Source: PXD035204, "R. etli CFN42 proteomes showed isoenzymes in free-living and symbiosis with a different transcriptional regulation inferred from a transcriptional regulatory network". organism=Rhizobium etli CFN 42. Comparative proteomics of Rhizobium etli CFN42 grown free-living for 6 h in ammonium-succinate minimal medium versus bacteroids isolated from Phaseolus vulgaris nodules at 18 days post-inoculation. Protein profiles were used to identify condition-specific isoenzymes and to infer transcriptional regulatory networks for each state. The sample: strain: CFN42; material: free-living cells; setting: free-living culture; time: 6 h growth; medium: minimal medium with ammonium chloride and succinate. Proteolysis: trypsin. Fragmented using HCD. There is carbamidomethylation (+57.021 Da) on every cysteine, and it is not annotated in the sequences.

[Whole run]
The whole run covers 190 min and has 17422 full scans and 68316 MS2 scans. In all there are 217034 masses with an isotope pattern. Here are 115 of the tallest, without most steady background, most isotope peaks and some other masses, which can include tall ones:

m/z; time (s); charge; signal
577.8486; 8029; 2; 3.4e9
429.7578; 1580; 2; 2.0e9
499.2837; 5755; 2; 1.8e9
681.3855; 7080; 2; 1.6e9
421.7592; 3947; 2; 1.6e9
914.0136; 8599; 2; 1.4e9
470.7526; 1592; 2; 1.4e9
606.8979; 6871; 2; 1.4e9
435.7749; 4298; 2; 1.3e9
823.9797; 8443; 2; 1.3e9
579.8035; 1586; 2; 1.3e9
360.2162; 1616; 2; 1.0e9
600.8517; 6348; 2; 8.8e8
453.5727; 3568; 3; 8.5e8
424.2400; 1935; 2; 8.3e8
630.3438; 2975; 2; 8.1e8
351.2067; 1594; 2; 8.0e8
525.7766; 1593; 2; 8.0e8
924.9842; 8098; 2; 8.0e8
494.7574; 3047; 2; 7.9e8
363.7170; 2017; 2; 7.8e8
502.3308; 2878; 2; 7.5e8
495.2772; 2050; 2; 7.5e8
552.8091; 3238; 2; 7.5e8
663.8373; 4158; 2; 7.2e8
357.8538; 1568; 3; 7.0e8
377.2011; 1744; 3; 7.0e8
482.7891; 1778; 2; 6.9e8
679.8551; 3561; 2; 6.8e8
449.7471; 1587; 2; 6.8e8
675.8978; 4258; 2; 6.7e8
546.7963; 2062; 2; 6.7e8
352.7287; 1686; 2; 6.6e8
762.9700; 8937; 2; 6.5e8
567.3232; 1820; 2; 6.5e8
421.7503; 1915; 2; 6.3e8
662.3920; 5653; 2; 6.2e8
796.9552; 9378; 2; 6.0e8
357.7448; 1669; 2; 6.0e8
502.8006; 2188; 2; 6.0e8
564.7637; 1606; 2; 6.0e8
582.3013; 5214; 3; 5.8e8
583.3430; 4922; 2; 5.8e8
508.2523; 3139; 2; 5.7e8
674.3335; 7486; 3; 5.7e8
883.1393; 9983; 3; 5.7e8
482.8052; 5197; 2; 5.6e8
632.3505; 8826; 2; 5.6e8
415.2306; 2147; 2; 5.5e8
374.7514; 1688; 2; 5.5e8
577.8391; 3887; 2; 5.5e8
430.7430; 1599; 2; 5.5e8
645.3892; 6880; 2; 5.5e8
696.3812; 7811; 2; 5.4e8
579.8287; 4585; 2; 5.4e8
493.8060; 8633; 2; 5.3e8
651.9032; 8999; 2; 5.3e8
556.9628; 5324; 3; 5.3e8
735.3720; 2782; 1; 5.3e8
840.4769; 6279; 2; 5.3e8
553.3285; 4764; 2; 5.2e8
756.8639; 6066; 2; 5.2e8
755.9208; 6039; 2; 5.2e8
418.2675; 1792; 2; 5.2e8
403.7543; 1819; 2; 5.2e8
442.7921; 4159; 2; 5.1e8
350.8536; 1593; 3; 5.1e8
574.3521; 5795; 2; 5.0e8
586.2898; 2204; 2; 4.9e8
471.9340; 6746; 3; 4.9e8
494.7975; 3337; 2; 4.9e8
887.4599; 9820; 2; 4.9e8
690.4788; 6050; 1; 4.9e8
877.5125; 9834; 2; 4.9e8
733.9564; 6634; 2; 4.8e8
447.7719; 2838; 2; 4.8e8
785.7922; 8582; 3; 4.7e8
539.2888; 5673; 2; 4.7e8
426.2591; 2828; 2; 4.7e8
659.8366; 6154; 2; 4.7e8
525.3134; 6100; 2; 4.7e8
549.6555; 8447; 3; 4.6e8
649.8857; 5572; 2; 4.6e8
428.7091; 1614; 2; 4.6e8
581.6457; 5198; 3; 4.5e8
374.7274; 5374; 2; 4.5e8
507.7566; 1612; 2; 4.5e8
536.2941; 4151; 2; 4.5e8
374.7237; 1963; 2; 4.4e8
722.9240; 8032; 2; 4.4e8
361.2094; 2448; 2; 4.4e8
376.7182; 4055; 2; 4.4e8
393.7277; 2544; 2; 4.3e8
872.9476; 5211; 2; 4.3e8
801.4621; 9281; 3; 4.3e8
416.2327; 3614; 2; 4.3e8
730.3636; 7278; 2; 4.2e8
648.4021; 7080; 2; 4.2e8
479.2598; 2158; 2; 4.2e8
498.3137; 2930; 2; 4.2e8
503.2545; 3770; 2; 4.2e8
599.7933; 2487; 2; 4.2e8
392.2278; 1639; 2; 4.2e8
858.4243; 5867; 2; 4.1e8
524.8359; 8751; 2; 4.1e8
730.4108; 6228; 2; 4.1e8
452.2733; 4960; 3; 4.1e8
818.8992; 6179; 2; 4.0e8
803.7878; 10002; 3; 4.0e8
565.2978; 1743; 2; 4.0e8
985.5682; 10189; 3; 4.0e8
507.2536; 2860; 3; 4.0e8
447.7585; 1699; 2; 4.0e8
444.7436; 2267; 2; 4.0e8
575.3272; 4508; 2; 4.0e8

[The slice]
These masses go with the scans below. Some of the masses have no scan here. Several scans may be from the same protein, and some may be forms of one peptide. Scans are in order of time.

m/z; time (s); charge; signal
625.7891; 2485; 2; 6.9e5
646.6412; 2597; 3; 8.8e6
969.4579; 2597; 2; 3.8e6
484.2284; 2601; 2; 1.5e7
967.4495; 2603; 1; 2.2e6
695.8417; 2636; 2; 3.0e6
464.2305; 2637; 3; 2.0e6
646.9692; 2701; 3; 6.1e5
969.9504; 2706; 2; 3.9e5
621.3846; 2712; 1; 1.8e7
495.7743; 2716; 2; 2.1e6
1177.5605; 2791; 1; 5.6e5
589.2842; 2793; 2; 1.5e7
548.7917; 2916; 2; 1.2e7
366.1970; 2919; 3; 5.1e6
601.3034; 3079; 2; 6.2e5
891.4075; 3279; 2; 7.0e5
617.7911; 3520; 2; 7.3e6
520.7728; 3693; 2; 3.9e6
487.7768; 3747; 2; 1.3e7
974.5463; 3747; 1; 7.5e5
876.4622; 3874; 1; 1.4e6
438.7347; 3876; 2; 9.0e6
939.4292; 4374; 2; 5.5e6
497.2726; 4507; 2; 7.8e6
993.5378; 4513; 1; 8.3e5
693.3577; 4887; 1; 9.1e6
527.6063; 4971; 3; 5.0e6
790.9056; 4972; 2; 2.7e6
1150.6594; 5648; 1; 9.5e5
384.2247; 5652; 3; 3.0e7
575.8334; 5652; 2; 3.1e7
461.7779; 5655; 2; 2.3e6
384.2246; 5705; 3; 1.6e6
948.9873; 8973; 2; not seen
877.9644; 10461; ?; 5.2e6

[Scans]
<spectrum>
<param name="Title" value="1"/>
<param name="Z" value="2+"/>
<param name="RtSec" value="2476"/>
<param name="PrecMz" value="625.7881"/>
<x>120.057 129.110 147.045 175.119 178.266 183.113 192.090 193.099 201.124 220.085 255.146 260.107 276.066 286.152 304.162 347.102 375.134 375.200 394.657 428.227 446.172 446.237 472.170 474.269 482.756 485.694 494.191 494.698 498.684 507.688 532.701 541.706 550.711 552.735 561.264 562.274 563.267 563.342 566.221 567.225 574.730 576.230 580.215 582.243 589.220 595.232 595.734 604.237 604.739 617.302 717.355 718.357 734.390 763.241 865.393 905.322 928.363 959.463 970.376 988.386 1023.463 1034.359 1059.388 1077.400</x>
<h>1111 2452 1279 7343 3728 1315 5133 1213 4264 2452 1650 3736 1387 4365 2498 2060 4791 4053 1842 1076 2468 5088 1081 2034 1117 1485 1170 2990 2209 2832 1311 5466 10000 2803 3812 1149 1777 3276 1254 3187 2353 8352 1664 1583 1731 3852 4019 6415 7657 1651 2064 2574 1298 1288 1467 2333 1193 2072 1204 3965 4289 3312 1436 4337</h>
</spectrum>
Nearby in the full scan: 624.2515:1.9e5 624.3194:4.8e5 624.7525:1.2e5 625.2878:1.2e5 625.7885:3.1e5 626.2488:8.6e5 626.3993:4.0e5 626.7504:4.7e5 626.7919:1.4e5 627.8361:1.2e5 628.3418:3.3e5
Ions assigned: {"175.119": "y1 +R", "304.162": "y2 +E", "474.269": "y4 +GI", "717.355": "y6 +NE", "561.264": "y10²⁺", "286.152": "y2-H2O", "201.124": "a2"}
Call: EVSAM(ox)NEGIER [90%]

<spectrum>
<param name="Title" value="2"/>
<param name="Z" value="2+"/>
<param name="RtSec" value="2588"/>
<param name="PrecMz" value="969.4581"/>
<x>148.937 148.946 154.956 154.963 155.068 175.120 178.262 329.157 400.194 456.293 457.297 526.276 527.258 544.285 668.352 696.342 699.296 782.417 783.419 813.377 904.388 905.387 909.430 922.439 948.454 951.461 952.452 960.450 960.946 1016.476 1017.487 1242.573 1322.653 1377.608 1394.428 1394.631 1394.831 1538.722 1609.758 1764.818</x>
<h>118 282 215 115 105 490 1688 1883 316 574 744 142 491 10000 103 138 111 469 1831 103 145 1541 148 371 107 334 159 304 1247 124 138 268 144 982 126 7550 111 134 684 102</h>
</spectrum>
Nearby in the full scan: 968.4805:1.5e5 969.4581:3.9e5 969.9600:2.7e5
Ions assigned: {"175.120": "y1 +R", "544.285": "y5", "1016.476": "y10", "1242.573": "y12 +PE", "1538.722": "y15 +PQA", "1609.758": "y16 +A", "329.157": "b3 +RGD", "400.194": "b4 +A", "696.342": "b7 +PQA", "922.439": "b9 +PE", "1394.631": "b14", "526.276": "y5-H2O", "527.258": "y5-NH3", "1377.608": "b14-NH3", "668.352": "a7", "960.450": "parent-H2O²⁺", "960.946": "parent-NH3²⁺", "1017.487": "y10 isotope"}
Call: RGDAPQAPEGNVSDPSNAR [90%]

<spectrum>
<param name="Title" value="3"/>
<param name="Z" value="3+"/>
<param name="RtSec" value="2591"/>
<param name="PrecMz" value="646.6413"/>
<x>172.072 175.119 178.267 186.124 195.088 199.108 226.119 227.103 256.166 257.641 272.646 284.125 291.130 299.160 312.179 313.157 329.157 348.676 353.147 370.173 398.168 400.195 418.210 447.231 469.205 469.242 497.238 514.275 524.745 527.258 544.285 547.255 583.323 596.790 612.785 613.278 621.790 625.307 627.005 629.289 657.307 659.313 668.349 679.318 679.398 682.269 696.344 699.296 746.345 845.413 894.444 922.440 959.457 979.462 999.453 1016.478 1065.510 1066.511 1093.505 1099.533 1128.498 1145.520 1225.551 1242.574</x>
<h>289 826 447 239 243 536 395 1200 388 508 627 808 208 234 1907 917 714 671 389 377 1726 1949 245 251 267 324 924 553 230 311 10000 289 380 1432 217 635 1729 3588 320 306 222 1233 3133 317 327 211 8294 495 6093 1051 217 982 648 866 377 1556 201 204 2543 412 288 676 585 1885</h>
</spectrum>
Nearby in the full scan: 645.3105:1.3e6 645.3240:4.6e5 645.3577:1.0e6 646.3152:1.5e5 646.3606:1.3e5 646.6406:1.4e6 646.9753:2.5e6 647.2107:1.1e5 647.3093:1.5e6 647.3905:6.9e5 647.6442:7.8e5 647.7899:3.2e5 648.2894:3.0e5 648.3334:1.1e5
The same neutral mass as scan 2, in a different charge state and at about the same time. The peaks in common include scan 2's b3, b4, b7, b9, y1, y5, y10 and y12.
Ions assigned: {"175.119": "y1 +R", "447.231": "y4 +SNA", "544.285": "y5 +P", "272.646": "y5²⁺", "659.313": "y6 +D", "746.345": "y7 +S", "845.413": "y8 +V", "959.457": "y9 +N", "1016.478": "y10 +G", "1145.520": "y11 +E", "1242.574": "y12 +P", "621.790": "y12²⁺", "657.307": "y13²⁺ +A", "329.157": "b3 +RGD", "400.195": "b4 +A", "625.307": "b6 +PQ", "313.157": "b6²⁺", "696.344": "b7 +A", "348.676": "b7²⁺", "922.440": "b9 +PE", "979.462": "b10 +G", "1093.505": "b11 +N", "547.255": "b11²⁺", "596.790": "b12²⁺ +V", "527.258": "y5-NH3", "999.453": "y10-NH3", "1128.498": "y11-NH3", "1225.551": "y12-NH3", "612.785": "y12-H2O²⁺", "613.278": "y12-NH3²⁺", "679.318": "b7-NH3", "668.349": "a7", "894.444": "a9", "1065.510": "a11", "172.072": "internal-GN", "199.108": "internal-PE-CO", "226.119": "internal-PQ", "227.103": "internal-PE", "284.125": "internal-DAP", "370.173": "internal-PSNA", "398.168": "internal-PEGN", "497.238": "internal-PEGNV", "1066.511": "a11 isotope"}
Call: RGDAPQAPEGNVSDPSNAR [99%]

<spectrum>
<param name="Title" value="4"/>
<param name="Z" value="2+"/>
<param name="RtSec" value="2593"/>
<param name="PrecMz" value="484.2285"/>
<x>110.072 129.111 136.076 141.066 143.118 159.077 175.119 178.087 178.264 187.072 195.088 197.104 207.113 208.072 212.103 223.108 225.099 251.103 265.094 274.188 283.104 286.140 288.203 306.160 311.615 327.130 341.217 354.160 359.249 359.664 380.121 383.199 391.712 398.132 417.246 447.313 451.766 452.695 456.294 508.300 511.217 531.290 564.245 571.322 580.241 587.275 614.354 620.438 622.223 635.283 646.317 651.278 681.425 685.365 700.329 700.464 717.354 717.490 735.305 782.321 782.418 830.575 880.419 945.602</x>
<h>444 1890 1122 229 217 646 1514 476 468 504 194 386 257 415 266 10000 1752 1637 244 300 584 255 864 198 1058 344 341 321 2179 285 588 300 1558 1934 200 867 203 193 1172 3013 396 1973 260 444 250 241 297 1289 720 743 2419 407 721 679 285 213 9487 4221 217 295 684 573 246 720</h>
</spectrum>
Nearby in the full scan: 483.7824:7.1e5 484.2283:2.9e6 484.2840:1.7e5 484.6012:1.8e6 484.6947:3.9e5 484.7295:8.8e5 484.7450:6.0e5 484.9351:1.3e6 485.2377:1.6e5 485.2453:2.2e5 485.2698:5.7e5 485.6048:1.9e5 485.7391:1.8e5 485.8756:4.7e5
Ions assigned: {"175.119": "y1 +R", "288.203": "y2 +L", "417.246": "y3 +E", "531.290": "y4 +N", "646.317": "y5 +D", "717.354": "y6 +A", "880.419": "y7 +Y", "251.103": "b2 +SY", "700.329": "y6-NH3", "223.108": "a2", "159.077": "internal-AD-CO", "187.072": "internal-AD", "136.076": "Imm-Y"}
Call: SYADNELR [99%]

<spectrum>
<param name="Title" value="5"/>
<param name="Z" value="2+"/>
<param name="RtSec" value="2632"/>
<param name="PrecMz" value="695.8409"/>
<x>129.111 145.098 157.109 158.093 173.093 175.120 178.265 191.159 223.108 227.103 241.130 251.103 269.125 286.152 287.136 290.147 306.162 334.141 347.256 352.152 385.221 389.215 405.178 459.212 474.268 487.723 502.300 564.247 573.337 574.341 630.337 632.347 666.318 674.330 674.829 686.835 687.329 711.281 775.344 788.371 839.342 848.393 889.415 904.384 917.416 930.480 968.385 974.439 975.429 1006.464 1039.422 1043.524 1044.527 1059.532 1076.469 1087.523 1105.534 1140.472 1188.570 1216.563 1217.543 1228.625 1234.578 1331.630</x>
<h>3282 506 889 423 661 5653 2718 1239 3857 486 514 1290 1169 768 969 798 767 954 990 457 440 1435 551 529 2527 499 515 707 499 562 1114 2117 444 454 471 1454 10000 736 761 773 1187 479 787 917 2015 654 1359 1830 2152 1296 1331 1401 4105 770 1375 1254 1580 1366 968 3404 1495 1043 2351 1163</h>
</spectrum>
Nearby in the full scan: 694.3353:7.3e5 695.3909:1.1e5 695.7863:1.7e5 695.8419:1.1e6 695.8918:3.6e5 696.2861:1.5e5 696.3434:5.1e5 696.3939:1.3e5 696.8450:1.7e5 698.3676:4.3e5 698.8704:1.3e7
Ions assigned: {"175.120": "y1 +R", "474.268": "y4 +GIE", "848.393": "y7 +MNE", "1006.464": "y9 +SA", "1105.534": "y10 +V", "1234.578": "y11 +E", "286.152": "b2 +RE", "385.221": "b3 +V", "674.330": "b6 +SAM", "788.371": "b7 +N", "917.416": "b8 +E", "459.212": "b8²⁺", "974.439": "b9 +G", "487.723": "b9²⁺", "1087.523": "b10 +I", "1216.563": "b11 +E", "157.109": "y1-H2O", "158.093": "y1-NH3", "287.136": "y2-NH3", "1217.543": "y11-NH3", "269.125": "b2-NH3", "1059.532": "a10", "1188.570": "a11", "686.835": "parent-H2O²⁺", "687.329": "parent-NH3²⁺"}
Call: REVSAMNEGIER [99%]

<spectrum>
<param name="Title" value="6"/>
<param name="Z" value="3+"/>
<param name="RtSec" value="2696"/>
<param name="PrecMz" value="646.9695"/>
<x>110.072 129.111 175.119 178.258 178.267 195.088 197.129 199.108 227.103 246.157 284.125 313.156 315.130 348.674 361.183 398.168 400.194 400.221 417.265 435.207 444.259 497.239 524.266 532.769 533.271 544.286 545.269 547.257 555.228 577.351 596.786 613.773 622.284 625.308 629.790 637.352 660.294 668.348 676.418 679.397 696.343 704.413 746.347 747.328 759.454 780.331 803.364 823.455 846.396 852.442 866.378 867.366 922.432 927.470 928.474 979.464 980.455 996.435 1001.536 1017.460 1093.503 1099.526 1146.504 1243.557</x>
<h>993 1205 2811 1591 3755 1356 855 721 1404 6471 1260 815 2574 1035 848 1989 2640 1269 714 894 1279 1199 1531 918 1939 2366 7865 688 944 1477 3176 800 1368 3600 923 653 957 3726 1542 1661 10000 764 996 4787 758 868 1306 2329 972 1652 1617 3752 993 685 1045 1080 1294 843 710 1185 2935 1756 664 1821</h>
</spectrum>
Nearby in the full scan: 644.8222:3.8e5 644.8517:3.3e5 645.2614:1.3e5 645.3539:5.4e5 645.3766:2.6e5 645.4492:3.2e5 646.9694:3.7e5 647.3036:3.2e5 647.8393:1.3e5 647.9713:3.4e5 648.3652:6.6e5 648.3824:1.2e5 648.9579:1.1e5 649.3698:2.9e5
Compared with scan 3, the neutral mass is about 0.98 Da heavier. The peaks in common include scan 3's b7, b7²⁺, b9, b10, b11, b11²⁺, b12²⁺ and y1. Moved by the same mass: that scan's y5 to 545.269, y6 to 660.294, y7 to 747.328, y8 to 846.396, y10 to 1017.460.
Ions assigned: {"175.119": "y1 +R", "246.157": "y2 +A", "361.183": "y3 +N(deam)", "545.269": "y5 +PS", "660.294": "y6 +D", "747.328": "y7 +S", "846.396": "y8 +V", "1017.460": "y10 +GN", "1146.504": "y11 +E", "1243.557": "y12 +P", "622.284": "y12²⁺", "400.194": "b4", "625.308": "b6 +PQ", "313.156": "b6²⁺", "696.343": "b7 +A", "348.674": "b7²⁺", "922.432": "b9 +PE", "979.464": "b10 +G", "1093.503": "b11 +N", "547.257": "b11²⁺", "596.786": "b12²⁺ +V", "746.347": "b15²⁺ +SDP", "613.773": "y12-NH3²⁺", "668.348": "a7", "199.108": "internal-PE-CO", "227.103": "internal-PE", "284.125": "internal-DAP", "398.168": "internal-PEGN", "497.239": "internal-PEGNV"}
Call: RGDAPQAPEGNVSDPSN(deam)AR [99%]

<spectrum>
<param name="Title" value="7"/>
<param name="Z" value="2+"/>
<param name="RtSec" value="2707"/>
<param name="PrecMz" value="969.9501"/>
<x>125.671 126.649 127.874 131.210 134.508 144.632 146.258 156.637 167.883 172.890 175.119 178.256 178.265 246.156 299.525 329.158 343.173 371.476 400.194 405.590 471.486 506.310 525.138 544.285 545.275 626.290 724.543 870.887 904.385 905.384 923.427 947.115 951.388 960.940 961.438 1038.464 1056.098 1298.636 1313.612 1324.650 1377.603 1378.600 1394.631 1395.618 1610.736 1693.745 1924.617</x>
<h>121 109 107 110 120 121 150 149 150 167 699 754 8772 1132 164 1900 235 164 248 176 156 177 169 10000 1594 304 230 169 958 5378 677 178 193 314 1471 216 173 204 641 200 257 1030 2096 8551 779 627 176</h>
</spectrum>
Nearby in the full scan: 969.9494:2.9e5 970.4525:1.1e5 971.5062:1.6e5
Ions assigned: {"175.119": "y1 +R", "246.156": "y2 +A", "544.285": "y5 +PSN", "1313.612": "y13", "1610.736": "y16 +APE", "329.158": "b3 +RGD", "400.194": "b4 +A", "626.290": "b6 +PE", "923.427": "b9 +APE", "1395.618": "b14", "1693.745": "b17 +PSN", "343.173": "y3-NH3", "1377.603": "b14-H2O", "1378.600": "b14-NH3", "960.940": "parent-H2O²⁺", "961.438": "parent-NH3²⁺"}
Call: RGDAPEAPEGNVSDPSNAR [90%]

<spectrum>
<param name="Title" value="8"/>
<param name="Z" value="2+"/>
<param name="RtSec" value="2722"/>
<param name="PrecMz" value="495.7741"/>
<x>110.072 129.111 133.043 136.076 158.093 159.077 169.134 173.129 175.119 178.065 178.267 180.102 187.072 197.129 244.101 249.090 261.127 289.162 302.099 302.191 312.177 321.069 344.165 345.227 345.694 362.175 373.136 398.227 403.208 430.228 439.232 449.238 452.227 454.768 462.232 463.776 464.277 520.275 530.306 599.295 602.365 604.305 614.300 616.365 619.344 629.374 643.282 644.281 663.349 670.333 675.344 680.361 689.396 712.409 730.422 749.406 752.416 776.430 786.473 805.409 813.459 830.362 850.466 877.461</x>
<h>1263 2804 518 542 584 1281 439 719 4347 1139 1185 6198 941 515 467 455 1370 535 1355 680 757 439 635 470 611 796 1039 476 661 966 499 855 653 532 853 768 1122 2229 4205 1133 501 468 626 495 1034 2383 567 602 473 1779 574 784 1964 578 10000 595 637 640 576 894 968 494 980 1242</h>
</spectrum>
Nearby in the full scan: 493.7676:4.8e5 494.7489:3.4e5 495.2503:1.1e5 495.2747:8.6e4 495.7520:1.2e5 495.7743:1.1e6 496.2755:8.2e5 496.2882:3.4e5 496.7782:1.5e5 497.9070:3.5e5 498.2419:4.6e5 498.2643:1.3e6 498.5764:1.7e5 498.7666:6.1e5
Ions assigned: {"175.119": "y1 +R", "345.227": "y3 +AV", "530.306": "y5 +GQ", "629.374": "y6 +V", "730.422": "y7 +T", "877.461": "y8 +M(ox)", "439.232": "y8²⁺", "261.127": "b2 +IM(ox)", "362.175": "b3 +T", "158.093": "y1-NH3", "712.409": "y7-H2O", "813.459": "y8-CH4SO", "430.228": "y8-H2O²⁺", "197.129": "b2-CH4SO", "344.165": "b3-H2O", "463.776": "parent-CH4SO²⁺"}
Call: IM(ox)TVGQAVR [99%]

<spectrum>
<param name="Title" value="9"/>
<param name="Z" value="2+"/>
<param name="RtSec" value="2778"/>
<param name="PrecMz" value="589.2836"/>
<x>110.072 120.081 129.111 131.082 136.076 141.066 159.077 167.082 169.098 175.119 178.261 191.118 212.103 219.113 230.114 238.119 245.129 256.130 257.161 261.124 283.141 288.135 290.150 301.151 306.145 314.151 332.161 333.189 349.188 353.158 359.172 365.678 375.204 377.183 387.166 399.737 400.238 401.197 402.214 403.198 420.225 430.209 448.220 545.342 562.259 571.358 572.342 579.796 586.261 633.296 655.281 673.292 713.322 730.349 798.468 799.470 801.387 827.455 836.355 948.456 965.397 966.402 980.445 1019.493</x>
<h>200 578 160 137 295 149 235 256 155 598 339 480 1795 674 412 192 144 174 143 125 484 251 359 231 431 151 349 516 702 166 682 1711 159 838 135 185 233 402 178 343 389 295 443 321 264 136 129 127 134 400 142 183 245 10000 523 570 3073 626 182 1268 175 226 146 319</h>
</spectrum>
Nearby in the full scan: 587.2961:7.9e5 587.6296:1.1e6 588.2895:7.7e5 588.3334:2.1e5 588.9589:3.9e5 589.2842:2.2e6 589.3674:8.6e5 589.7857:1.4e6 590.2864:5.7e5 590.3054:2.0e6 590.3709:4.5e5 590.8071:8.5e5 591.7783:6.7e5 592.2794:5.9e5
Ions assigned: {"175.119": "y1 +R", "333.189": "y3 +AS", "562.259": "y5 +ND", "633.296": "y6 +A", "365.678": "y7²⁺ +P", "801.387": "y8 +A", "401.197": "y8²⁺", "948.456": "y9 +F", "1019.493": "y10 +A", "159.077": "b2 +AS", "230.114": "b3 +A", "377.183": "b4 +F", "448.220": "b5 +A", "730.349": "b8 +PAN", "141.066": "b2-H2O", "212.103": "b3-H2O", "359.172": "b4-H2O", "430.209": "b5-H2O", "713.322": "b8-NH3", "131.082": "a2", "349.188": "a4", "420.225": "a5", "169.098": "internal-AP", "191.118": "internal-AF-CO", "219.113": "internal-AF", "283.141": "internal-PAN", "288.135": "internal-SAF-H2O", "290.150": "internal-AFA", "306.145": "internal-SAF", "120.081": "Imm-F"}
Call: ASAFAPANDASR [99%]

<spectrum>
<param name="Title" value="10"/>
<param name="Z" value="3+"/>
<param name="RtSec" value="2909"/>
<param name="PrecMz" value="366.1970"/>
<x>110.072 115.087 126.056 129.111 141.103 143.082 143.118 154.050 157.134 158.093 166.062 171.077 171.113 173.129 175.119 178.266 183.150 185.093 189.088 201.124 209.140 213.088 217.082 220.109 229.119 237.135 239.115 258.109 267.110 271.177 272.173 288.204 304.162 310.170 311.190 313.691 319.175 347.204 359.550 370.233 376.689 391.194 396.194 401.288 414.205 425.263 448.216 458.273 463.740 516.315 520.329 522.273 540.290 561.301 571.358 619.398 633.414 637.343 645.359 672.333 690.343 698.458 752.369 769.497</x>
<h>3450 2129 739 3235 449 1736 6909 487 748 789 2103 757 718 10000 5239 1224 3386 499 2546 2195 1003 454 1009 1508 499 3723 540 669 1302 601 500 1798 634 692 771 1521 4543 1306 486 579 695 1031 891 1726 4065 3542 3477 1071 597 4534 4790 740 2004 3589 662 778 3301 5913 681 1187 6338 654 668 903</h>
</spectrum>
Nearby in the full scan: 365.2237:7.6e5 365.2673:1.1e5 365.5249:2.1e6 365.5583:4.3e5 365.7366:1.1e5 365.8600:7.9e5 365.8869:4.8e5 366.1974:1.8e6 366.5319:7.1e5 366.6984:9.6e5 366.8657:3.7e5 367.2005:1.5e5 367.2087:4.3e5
Ions assigned: {"175.119": "y1 +R", "304.162": "y2 +E", "391.194": "y3 +S", "448.216": "y4 +G", "561.301": "y5 +L", "690.343": "y6 +E", "414.205": "y7²⁺ +H", "463.740": "y8²⁺ +V", "171.113": "b2 +GL", "158.093": "y1-NH3", "672.333": "y6-H2O", "143.118": "a2", "110.072": "Imm-H"}
Call: GLVHELGSER [99%]
Looks chimeric with: SLAADPDHLR, charge 3, m/z 365.53; its peaks: b2 201.124, y2 288.204, y3 425.263, y4 540.290, y5 637.343, y6 752.369

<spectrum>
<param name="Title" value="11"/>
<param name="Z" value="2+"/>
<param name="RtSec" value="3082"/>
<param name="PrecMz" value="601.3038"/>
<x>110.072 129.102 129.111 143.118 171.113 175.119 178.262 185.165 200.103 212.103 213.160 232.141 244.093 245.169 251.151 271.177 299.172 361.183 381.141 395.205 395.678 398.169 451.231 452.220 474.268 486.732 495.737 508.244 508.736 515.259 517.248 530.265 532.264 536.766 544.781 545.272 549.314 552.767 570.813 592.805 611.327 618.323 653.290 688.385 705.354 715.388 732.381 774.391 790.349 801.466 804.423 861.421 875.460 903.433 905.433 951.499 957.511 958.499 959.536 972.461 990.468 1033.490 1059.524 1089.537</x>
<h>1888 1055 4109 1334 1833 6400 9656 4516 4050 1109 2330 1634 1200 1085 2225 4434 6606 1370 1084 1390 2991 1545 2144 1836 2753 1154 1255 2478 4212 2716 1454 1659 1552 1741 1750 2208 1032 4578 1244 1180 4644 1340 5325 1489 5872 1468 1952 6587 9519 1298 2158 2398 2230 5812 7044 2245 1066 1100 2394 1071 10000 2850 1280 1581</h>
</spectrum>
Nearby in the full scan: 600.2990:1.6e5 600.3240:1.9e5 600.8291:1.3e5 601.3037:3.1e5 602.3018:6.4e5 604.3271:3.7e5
Ions assigned: {"175.119": "y1 +R", "451.231": "y3 +FE", "653.290": "y5 +SD", "790.349": "y6 +H", "395.678": "y6²⁺", "903.433": "y7 +I", "452.220": "y7²⁺", "1059.524": "y9 +GV", "530.265": "y9²⁺", "200.103": "b3 +AAG", "299.172": "b4 +V", "549.314": "b6 +IH", "271.177": "a4", "110.072": "Imm-H"}
Call: AAGVIHSDFER [99%]

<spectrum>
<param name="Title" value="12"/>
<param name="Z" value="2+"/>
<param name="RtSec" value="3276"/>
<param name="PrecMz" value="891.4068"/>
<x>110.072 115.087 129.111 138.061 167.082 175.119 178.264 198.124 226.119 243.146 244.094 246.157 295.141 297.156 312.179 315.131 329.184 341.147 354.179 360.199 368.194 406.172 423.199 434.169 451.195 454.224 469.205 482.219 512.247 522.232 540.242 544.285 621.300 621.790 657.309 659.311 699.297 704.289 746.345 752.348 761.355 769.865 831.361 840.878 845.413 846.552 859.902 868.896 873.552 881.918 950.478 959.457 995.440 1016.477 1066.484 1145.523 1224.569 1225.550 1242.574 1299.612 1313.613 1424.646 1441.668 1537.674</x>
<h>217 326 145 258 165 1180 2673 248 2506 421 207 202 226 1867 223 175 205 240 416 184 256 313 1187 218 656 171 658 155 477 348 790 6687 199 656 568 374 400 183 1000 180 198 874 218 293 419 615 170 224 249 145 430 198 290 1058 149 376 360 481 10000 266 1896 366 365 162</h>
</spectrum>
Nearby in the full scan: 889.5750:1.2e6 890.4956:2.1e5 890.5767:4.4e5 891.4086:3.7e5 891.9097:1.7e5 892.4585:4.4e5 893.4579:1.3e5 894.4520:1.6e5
Relative to scan 2, the neutral mass is about 156.10 Da lighter. Recurring here: that scan's y1, y5, y10 and y12. Moved by the same mass: that scan's b4 to 244.094 (b3 here), b7 to 540.242 (b6 here).
Ions assigned: {"175.119": "y1 +R", "246.157": "y2 +A", "360.199": "y3 +N", "544.285": "y5 +PS", "659.311": "y6 +D", "746.345": "y7 +S", "845.413": "y8 +V", "959.457": "y9 +N", "1016.477": "y10 +G", "1145.523": "y11 +E", "1242.574": "y12 +P", "621.790": "y12²⁺", "1313.613": "y13 +A", "657.309": "y13²⁺", "1441.668": "y14 +Q", "769.865": "y15²⁺ +P", "244.094": "b3 +GDA", "341.147": "b4 +P", "469.205": "b5 +Q", "540.242": "b6 +A", "1224.569": "y12-H2O", "1225.550": "y12-NH3", "1424.646": "y14-NH3", "761.355": "y15-NH3²⁺", "451.195": "b5-H2O", "522.232": "b6-H2O", "512.247": "a6", "198.124": "internal-PQ-CO", "226.119": "internal-PQ", "297.156": "internal-APQ", "368.194": "internal-APQA"}
Call: GDAPQAPEGNVSDPSNAR [99%]

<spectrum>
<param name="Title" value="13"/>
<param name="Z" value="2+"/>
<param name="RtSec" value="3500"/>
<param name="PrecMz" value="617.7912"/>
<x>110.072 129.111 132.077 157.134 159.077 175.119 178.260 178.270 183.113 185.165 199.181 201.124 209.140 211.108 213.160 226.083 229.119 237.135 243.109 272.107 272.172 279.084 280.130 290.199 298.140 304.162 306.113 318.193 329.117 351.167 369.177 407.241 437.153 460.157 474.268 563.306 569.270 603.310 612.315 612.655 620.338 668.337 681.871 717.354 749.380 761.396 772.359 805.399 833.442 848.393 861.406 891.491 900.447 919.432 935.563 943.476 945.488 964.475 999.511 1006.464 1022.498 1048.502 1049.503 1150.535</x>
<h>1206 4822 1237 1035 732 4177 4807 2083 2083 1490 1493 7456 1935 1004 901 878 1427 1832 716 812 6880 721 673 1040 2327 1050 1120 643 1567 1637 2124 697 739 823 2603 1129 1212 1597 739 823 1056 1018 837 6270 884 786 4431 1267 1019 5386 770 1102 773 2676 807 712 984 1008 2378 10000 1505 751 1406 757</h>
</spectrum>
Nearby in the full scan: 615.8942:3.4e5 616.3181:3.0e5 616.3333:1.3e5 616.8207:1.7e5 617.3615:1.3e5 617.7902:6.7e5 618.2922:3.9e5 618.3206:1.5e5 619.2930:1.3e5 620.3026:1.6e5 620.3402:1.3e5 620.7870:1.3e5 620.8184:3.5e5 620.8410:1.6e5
Relative to scan 1, this peptide measures about 15.99 Da lighter. The peaks in common include scan 1's y1, y2, y4 and y6.
Ions assigned: {"175.119": "y1 +R", "304.162": "y2 +E", "474.268": "y4 +GI", "603.310": "y5 +E", "717.354": "y6 +N", "848.393": "y7 +M", "919.432": "y8 +A", "1006.464": "y9 +S", "229.119": "b2 +EV", "211.108": "b2-H2O", "298.140": "b3-H2O", "369.177": "b4-H2O", "201.124": "a2"}
Call: EVSAMNEGIER [99%]

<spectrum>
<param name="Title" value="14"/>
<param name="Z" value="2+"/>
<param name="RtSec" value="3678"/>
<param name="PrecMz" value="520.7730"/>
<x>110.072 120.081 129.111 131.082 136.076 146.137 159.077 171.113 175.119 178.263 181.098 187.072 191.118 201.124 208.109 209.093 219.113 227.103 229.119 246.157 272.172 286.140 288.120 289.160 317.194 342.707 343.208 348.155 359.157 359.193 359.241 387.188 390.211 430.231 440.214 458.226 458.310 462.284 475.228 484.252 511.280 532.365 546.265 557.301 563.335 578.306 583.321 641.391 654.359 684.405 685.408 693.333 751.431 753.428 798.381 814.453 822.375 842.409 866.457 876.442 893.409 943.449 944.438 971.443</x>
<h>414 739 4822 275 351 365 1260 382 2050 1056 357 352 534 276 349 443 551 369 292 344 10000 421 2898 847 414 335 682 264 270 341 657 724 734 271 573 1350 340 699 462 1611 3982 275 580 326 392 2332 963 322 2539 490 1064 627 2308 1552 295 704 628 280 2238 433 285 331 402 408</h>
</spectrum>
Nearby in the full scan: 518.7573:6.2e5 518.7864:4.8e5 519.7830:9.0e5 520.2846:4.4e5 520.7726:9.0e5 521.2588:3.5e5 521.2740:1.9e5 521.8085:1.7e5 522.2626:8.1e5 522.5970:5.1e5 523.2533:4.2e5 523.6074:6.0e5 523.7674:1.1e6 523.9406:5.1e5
Ions assigned: {"175.119": "y1 +R", "272.172": "y2 +P", "484.252": "y4 +PD", "583.321": "y5 +V", "654.359": "y6 +A", "753.428": "y7 +V", "159.077": "b2 +TG", "288.120": "b3 +E", "387.188": "b4 +V", "458.226": "b5 +A", "440.214": "b5-H2O", "131.082": "a2", "359.193": "a4", "430.231": "a5", "171.113": "internal-VA", "187.072": "internal-GE", "201.124": "internal-EV-CO", "229.119": "internal-EV", "286.140": "internal-GEV"}
Call: TGEVAVPDPR [99%]

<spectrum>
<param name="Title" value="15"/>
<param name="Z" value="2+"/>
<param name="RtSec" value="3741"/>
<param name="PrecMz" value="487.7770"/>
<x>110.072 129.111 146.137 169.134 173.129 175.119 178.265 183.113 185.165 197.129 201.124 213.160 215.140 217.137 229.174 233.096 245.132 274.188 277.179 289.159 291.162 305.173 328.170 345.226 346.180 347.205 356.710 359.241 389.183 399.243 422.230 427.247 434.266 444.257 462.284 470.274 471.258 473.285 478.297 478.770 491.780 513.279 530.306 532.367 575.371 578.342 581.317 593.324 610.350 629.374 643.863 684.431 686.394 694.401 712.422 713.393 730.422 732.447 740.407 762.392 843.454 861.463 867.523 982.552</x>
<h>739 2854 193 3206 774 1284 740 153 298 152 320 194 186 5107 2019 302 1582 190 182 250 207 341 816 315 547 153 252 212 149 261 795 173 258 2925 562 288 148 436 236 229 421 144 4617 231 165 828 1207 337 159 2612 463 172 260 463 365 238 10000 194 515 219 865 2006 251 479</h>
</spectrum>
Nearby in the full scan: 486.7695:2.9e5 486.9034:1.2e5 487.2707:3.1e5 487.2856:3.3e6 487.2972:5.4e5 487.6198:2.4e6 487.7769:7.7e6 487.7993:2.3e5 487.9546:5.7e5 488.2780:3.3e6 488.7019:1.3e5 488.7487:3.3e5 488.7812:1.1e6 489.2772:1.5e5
Relative to scan 8, this peptide measures about 15.99 Da lighter. The peaks in common include scan 8's y1, y3, y5, y6 and y7. Shifted by that mass: that scan's b2 to 245.132, b3 to 346.180, y8 to 861.463.
Ions assigned: {"175.119": "y1 +R", "274.188": "y2 +V", "345.226": "y3 +A", "473.285": "y4 +Q", "530.306": "y5 +G", "629.374": "y6 +V", "730.422": "y7 +T", "861.463": "y8 +M", "245.132": "b2 +IM", "346.180": "b3 +T", "513.279": "y5-NH3", "713.393": "y7-NH3", "356.710": "y7-H2O²⁺", "843.454": "y8-H2O", "422.230": "y8-H2O²⁺", "328.170": "b3-H2O", "217.137": "a2", "478.770": "parent-H2O²⁺", "173.129": "internal-TV-CO", "183.113": "internal-TV-H2O", "201.124": "internal-TV", "233.096": "internal-MT"}
Call: IMTVGQAVR [99%]

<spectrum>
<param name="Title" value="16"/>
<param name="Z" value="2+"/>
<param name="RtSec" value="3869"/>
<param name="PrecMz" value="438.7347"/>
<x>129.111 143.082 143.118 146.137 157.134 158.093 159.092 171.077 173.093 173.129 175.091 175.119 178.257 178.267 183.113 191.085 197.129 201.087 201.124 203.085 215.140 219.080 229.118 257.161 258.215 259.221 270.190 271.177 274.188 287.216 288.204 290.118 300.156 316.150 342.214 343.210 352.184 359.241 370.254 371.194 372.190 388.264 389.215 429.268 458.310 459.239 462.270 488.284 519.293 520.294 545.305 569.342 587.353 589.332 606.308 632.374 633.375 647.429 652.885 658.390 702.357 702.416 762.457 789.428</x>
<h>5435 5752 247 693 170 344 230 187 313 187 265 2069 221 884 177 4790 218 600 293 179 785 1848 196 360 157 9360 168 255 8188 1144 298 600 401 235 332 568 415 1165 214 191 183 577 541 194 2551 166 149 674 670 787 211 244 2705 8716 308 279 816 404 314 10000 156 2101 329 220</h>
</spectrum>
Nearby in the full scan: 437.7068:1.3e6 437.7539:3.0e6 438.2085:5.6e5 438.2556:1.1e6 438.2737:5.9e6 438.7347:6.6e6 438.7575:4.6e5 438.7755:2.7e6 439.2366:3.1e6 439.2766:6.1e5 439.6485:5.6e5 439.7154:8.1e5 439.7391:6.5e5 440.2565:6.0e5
Ions assigned: {"175.119": "y1 +R", "288.204": "y2 +L", "359.241": "y3 +A", "458.310": "y4 +V", "587.353": "y5 +E", "658.390": "y6 +A", "789.428": "y7 +M", "219.080": "b2 +SM", "290.118": "b3 +A", "702.357": "b7", "158.093": "y1-NH3", "271.177": "y2-NH3", "342.214": "y3-NH3", "569.342": "y5-H2O", "191.085": "a2", "300.156": "internal-AEV", "371.194": "internal-AEVA"}
Call: SMAEVALR [99%]

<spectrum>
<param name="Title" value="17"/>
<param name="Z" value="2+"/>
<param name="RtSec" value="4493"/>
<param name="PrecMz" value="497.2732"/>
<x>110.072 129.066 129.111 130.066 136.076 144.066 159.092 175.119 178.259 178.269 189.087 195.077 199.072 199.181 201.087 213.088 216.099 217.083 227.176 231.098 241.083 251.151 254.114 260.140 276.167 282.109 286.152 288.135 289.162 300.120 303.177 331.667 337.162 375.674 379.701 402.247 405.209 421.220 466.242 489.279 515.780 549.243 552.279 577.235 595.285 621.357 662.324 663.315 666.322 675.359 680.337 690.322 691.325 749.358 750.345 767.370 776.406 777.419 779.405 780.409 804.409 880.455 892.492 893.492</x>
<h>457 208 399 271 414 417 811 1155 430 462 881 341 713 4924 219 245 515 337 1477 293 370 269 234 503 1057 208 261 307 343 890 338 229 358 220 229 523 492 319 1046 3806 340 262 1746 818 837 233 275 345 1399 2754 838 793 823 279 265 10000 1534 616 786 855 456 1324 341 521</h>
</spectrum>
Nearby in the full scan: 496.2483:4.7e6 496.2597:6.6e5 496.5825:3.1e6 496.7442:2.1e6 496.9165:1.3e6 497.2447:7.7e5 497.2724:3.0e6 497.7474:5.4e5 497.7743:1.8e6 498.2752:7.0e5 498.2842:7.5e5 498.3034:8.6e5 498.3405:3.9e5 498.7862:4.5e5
Ions assigned: {"175.119": "y1 +R", "276.167": "y2 +T", "405.209": "y3 +E", "552.279": "y4 +F", "680.337": "y5 +Q", "767.370": "y6 +S", "880.455": "y7 +L", "227.176": "b2 +LL", "662.324": "y5-H2O", "663.315": "y5-NH3", "331.667": "y5-H2O²⁺", "749.358": "y6-H2O", "750.345": "y6-NH3", "375.674": "y6-NH3²⁺", "199.181": "a2", "213.088": "internal-ET-H2O", "216.099": "internal-SQ", "231.098": "internal-ET"}
Call: LLSQFETR [99%]

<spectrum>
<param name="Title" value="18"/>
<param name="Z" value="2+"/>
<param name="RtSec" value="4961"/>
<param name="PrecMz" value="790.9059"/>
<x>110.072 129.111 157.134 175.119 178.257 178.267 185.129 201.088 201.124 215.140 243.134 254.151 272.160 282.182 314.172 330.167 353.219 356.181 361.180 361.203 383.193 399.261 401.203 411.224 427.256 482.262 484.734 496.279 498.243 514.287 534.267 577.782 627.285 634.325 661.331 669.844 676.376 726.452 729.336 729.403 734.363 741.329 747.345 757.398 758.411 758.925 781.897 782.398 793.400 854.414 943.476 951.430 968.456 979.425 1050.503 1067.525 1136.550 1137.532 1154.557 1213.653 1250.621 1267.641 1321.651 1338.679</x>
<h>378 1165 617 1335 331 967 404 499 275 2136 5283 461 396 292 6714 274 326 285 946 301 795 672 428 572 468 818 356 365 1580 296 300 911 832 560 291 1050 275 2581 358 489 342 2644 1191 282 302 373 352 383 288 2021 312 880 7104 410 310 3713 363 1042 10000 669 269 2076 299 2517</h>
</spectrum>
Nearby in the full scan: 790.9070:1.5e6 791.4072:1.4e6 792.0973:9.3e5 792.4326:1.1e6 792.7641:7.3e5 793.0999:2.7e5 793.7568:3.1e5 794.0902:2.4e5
Ions assigned: {"175.119": "y1 +R", "361.180": "y3 +GE", "498.243": "y4 +H", "627.285": "y5 +E", "741.329": "y6 +N", "854.414": "y7 +L", "968.456": "y8 +N", "484.734": "y8²⁺", "1067.525": "y9 +V", "534.267": "y9²⁺", "1154.557": "y10 +S", "577.782": "y10²⁺", "1267.641": "y11 +L", "634.325": "y11²⁺", "1338.679": "y12 +A", "669.844": "y12²⁺", "734.363": "y13²⁺ +E", "243.134": "b2 +LE", "314.172": "b3 +A", "427.256": "b4 +L", "514.287": "b5 +S", "951.430": "y8-NH3", "1050.503": "y9-NH3", "1136.550": "y10-H2O", "1137.532": "y10-NH3", "1250.621": "y11-NH3", "1321.651": "y12-NH3", "661.331": "y12-NH3²⁺", "496.279": "b5-H2O", "215.140": "a2", "399.261": "a4", "781.897": "parent-H2O²⁺", "782.398": "parent-NH3²⁺", "157.134": "internal-AL-CO", "185.129": "internal-AL", "201.088": "internal-EA", "201.124": "internal-LS", "254.151": "internal-ALS-H2O", "272.160": "internal-ALS", "401.203": "internal-EALS", "110.072": "Imm-H"}
Call: LEALSVNLNEHGER [99%]

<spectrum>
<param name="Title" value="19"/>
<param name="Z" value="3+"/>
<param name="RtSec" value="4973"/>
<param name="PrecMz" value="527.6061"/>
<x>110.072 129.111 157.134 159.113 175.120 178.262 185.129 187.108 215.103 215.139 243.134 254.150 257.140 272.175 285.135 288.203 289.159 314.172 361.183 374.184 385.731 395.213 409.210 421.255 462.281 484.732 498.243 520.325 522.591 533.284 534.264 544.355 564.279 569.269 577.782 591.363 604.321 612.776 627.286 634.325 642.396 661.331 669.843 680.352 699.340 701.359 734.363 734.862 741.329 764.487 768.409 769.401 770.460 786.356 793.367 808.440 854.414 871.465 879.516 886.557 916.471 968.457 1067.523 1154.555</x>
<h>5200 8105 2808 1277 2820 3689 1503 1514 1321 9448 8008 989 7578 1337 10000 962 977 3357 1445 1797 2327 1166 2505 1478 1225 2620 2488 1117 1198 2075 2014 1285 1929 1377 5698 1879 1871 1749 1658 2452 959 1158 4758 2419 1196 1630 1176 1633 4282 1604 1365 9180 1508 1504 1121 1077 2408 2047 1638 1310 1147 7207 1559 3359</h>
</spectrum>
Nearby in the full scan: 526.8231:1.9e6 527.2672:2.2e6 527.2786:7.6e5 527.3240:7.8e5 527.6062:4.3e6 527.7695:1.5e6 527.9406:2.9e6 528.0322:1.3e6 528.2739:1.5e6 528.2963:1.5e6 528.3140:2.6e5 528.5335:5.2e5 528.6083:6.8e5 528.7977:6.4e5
The same neutral mass as scan 18, at another charge and at about the same time. The peaks in common include that scan's y8²⁺, y9, y9²⁺, y10, y10²⁺, y11²⁺, y12²⁺ and y13²⁺.
Ions assigned: {"175.120": "y1 +R", "361.183": "y3 +GE", "498.243": "y4 +H", "627.286": "y5 +E", "741.329": "y6 +N", "854.414": "y7 +L", "968.457": "y8 +N", "484.732": "y8²⁺", "1067.523": "y9 +V", "534.264": "y9²⁺", "1154.555": "y10 +S", "577.782": "y10²⁺", "634.325": "y11²⁺ +L", "669.843": "y12²⁺ +A", "734.363": "y13²⁺ +E", "243.134": "b2 +LE", "314.172": "b3 +A", "569.269": "y10-NH3²⁺", "661.331": "y12-NH3²⁺", "215.139": "a2", "157.134": "internal-AL-CO", "159.113": "internal-SV-CO", "185.129": "internal-AL", "187.108": "internal-SV", "110.072": "Imm-H", "734.862": "y13²⁺ isotope"}
Call: LEALSVNLNEHGER [99%]

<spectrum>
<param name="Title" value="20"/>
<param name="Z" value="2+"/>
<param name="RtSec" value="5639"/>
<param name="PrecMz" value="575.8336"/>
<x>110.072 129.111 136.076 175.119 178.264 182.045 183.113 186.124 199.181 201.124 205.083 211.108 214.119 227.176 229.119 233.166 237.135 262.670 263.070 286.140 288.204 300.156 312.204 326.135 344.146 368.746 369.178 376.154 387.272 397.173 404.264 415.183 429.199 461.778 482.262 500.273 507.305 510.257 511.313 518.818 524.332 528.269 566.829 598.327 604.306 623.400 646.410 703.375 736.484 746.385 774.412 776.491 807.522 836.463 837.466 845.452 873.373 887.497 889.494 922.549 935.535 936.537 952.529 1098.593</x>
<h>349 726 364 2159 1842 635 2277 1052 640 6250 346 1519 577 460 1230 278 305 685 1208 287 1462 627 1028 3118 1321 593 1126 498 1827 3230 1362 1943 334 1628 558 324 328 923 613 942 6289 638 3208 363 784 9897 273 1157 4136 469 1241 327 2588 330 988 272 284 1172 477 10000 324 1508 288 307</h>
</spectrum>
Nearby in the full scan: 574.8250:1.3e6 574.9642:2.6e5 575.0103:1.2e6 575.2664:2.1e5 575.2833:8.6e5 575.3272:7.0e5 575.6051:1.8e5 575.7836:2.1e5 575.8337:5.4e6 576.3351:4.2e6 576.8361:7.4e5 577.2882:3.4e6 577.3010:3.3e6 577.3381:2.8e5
Ions assigned: {"175.119": "y1 +R", "288.204": "y2 +L", "387.272": "y3 +V", "524.332": "y4 +H", "623.400": "y5 +V", "312.204": "y5²⁺", "736.484": "y6 +I", "368.746": "y6²⁺", "807.522": "y7 +A", "404.264": "y7²⁺", "922.549": "y8 +D", "461.778": "y8²⁺", "511.313": "y9²⁺ +V", "229.119": "b2 +EV", "344.146": "b3 +D", "415.183": "b4 +A", "528.269": "b5 +I", "507.305": "y4-NH3", "211.108": "b2-H2O", "326.135": "b3-H2O", "397.173": "b4-H2O", "510.257": "b5-H2O", "746.385": "b7-H2O", "845.452": "b8-H2O", "201.124": "a2", "500.273": "a5", "566.829": "parent-H2O²⁺", "237.135": "internal-VH", "286.140": "internal-VDA", "300.156": "internal-DAI", "110.072": "Imm-H"}
Call: EVDAIVHVLR [99%]

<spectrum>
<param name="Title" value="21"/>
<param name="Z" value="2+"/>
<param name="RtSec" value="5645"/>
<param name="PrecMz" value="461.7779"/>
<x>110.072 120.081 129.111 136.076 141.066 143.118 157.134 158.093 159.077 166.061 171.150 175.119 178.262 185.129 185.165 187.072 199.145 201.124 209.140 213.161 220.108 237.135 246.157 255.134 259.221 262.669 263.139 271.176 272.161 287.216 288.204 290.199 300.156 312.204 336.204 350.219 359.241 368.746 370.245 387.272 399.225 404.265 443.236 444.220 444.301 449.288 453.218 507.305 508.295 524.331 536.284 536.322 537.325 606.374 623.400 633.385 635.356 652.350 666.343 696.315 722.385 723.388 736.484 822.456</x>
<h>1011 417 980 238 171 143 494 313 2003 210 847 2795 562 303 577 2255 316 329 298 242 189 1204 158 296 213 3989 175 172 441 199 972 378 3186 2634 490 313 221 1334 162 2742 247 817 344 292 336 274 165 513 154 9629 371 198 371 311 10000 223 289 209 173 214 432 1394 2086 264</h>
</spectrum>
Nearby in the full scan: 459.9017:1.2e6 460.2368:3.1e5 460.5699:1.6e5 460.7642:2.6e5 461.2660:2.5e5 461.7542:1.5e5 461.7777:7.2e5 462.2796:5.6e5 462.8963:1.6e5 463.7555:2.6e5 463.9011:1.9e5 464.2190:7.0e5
Against scan 20, the neutral mass is about 228.11 Da lighter. Shared peaks include scan 20's y2, y3, y4, y5, y5²⁺, y6, y6²⁺ and y7²⁺. Shifted by that mass: scan 20's b4 to 187.072 (b2 here), b5 to 300.156 (b3 here).
Ions assigned: {"175.119": "y1 +R", "288.204": "y2 +L", "387.272": "y3 +V", "524.331": "y4 +H", "262.669": "y4²⁺", "623.400": "y5 +V", "312.204": "y5²⁺", "736.484": "y6 +I", "368.746": "y6²⁺", "404.265": "y7²⁺ +A", "187.072": "b2 +DA", "300.156": "b3 +I", "399.225": "b4 +V", "536.284": "b5 +H", "635.356": "b6 +V", "158.093": "y1-NH3", "271.176": "y2-NH3", "370.245": "y3-NH3", "507.305": "y4-NH3", "606.374": "y5-NH3", "159.077": "a2", "272.161": "a3", "157.134": "internal-AI-CO", "185.129": "internal-AI", "185.165": "internal-IV-CO", "209.140": "internal-VH-CO", "213.161": "internal-IV", "237.135": "internal-VH", "336.204": "internal-VHV", "350.219": "internal-IVH", "449.288": "internal-IVHV", "110.072": "Imm-H"}
Call: DAIVHVLR [99%]

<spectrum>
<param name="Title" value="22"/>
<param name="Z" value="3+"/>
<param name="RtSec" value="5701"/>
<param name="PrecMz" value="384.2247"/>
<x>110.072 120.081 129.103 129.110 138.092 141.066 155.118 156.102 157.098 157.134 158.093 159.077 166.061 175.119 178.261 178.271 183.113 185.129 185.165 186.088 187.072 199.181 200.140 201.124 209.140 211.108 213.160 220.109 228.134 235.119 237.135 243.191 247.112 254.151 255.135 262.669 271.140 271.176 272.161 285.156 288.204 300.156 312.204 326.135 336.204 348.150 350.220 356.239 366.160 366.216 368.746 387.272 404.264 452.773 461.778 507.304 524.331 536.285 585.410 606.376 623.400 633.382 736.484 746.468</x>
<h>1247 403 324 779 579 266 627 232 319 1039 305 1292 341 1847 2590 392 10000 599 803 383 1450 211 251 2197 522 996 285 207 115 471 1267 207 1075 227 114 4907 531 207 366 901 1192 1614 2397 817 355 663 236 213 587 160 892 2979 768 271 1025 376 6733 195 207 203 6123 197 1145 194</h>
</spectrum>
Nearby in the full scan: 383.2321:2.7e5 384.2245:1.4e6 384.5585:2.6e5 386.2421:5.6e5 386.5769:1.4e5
The same neutral mass as scan 20, in a different charge state. Shared peaks include that scan's y3, y4, y5, y5²⁺, y6, y6²⁺, y7²⁺ and y8²⁺.
Ions assigned: {"175.119": "y1 +R", "288.204": "y2 +L", "387.272": "y3 +V", "524.331": "y4 +H", "262.669": "y4²⁺", "623.400": "y5 +V", "312.204": "y5²⁺", "736.484": "y6 +I", "368.746": "y6²⁺", "404.264": "y7²⁺ +A", "461.778": "y8²⁺ +D", "158.093": "y1-NH3", "271.176": "y2-NH3", "507.304": "y4-NH3", "606.376": "y5-NH3", "452.773": "y8-H2O²⁺", "211.108": "b2-H2O", "326.135": "b3-H2O", "201.124": "a2", "157.134": "internal-AI-CO", "159.077": "internal-DA-CO", "185.129": "internal-AI", "185.165": "internal-IV-CO", "187.072": "internal-DA", "209.140": "internal-VH-CO", "213.160": "internal-IV", "237.135": "internal-VH", "300.156": "internal-DAI", "336.204": "internal-VHV", "350.220": "internal-IVH", "110.072": "Imm-H"}
Call: EVDAIVHVLR [99%]

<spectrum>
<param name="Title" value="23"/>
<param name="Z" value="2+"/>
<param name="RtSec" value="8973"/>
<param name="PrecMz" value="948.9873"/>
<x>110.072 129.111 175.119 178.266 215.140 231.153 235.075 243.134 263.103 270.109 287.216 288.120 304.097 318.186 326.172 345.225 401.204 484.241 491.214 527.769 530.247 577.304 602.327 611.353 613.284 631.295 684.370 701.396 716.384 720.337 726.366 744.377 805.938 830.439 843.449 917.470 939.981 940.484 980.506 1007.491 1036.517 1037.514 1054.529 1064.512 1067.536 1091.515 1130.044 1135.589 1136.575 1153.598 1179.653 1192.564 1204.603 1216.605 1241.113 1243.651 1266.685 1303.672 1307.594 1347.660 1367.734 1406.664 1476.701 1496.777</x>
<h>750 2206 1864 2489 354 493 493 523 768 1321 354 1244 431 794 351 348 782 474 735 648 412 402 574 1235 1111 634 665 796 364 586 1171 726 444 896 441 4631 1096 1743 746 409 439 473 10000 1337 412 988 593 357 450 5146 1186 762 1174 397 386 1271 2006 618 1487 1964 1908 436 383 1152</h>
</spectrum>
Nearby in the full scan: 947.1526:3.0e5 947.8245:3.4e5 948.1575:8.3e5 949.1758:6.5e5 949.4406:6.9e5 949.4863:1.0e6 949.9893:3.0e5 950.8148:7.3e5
Ions assigned: {"175.119": "y1 +R", "602.327": "y5", "701.396": "y6 +V", "830.439": "y7 +E", "917.470": "y8 +S", "1054.529": "y9 +H", "527.769": "y9²⁺", "1153.598": "y10 +V", "577.304": "y10²⁺", "1266.685": "y11 +L", "1367.734": "y12 +T", "684.370": "y12²⁺", "1496.777": "y13 +E", "288.120": "b3 +ASE", "401.204": "b4 +L", "530.247": "b5 +E", "631.295": "b6 +T", "744.377": "b7 +L", "843.449": "b8 +V", "980.506": "b9 +H", "1067.536": "b10 +S", "1036.517": "y9-H2O", "1135.589": "y10-H2O", "1136.575": "y10-NH3", "270.109": "b3-H2O", "613.284": "b6-H2O", "726.366": "b7-H2O", "716.384": "a7", "939.981": "parent-H2O²⁺", "940.484": "parent-NH3²⁺", "215.140": "internal-TL", "243.134": "internal-EL", "110.072": "Imm-H", "1037.514": "y9-H2O isotope"}
Call: ASELETLVHSEVNALER [99%]

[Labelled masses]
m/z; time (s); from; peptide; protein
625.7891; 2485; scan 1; EVSAM(ox)NEGIER; Hypothetical conserved protein (Q2K7R6)
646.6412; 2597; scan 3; RGDAPQAPEGNVSDPSNAR; Hypothetical conserved protein (Q2K7R6)
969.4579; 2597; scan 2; RGDAPQAPEGNVSDPSNAR; Hypothetical conserved protein (Q2K7R6)
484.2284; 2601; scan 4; SYADNELR; Hypothetical conserved protein (Q2K7R6)
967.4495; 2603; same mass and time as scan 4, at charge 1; SYADNELR; Hypothetical conserved protein (Q2K7R6)
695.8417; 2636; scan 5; REVSAMNEGIER; Hypothetical conserved protein (Q2K7R6)
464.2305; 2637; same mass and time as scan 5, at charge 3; REVSAMNEGIER; Hypothetical conserved protein (Q2K7R6)
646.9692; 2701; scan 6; RGDAPQAPEGNVSDPSN(deam)AR; Hypothetical conserved protein (Q2K7R6)
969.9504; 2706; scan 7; RGDAPEAPEGNVSDPSNAR; Hypothetical conserved protein (Q2K7R6) (or a close relative)
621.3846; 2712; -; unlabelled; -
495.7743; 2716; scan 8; IM(ox)TVGQAVR; Hypothetical conserved protein (Q2K7R6)
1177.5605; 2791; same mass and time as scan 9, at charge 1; ASAFAPANDASR; Hypothetical conserved protein (Q2K7R6)
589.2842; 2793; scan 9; ASAFAPANDASR; Hypothetical conserved protein (Q2K7R6)
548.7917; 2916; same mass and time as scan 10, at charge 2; GLVHELGSER; Hypothetical conserved protein (Q2K7R6)
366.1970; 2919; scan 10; GLVHELGSER; Hypothetical conserved protein (Q2K7R6)
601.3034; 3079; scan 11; AAGVIHSDFER; ychF
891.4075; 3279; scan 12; GDAPQAPEGNVSDPSNAR; Hypothetical conserved protein (Q2K7R6)
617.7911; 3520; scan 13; EVSAMNEGIER; Hypothetical conserved protein (Q2K7R6)
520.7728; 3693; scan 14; TGEVAVPDPR; ychF
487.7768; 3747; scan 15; IMTVGQAVR; Hypothetical conserved protein (Q2K7R6)
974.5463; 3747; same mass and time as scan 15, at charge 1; IMTVGQAVR; Hypothetical conserved protein (Q2K7R6)
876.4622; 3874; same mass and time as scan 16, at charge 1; SMAEVALR; Hypothetical conserved protein (Q2K7R6)
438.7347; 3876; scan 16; SMAEVALR; Hypothetical conserved protein (Q2K7R6)
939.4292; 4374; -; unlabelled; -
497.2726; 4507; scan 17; LLSQFETR; Hypothetical conserved protein (Q2K7R6)
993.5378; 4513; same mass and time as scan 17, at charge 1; LLSQFETR; Hypothetical conserved protein (Q2K7R6)
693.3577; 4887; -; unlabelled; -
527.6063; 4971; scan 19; LEALSVNLNEHGER; Hypothetical conserved protein (Q2K7R6)
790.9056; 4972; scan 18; LEALSVNLNEHGER; Hypothetical conserved protein (Q2K7R6)
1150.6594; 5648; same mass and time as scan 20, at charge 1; EVDAIVHVLR; ychF
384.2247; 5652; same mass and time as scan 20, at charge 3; EVDAIVHVLR; ychF
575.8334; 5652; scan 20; EVDAIVHVLR; ychF
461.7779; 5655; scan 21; DAIVHVLR; ychF
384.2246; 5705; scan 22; EVDAIVHVLR; ychF
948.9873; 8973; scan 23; ASELETLVHSEVNALER; Hypothetical conserved protein (Q2K7R6)
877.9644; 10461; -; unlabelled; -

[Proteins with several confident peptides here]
- Scans 1, 2, 3, 4, 5, 6, 7, 8, 9, 10, 12, 13, 15, 16, 17, 18, 19 and 23: 13 peptides of Hypothetical conserved protein (RHE_CH02340, Q2K7R6). These scans cover residues 35-53, 77-88, 181-188, 200-220, 225-249, 252-261 and 356-377 of its 2324 residues. 1 of the peptides could also come from a close relative.
- Scans 11, 14, 20, 21 and 22: 4 peptides of Ribosome-binding ATPase YchF (ychF, Q2K5T8). These scans cover residues 106-115, 161-170 and 372-382 of its 431 residues.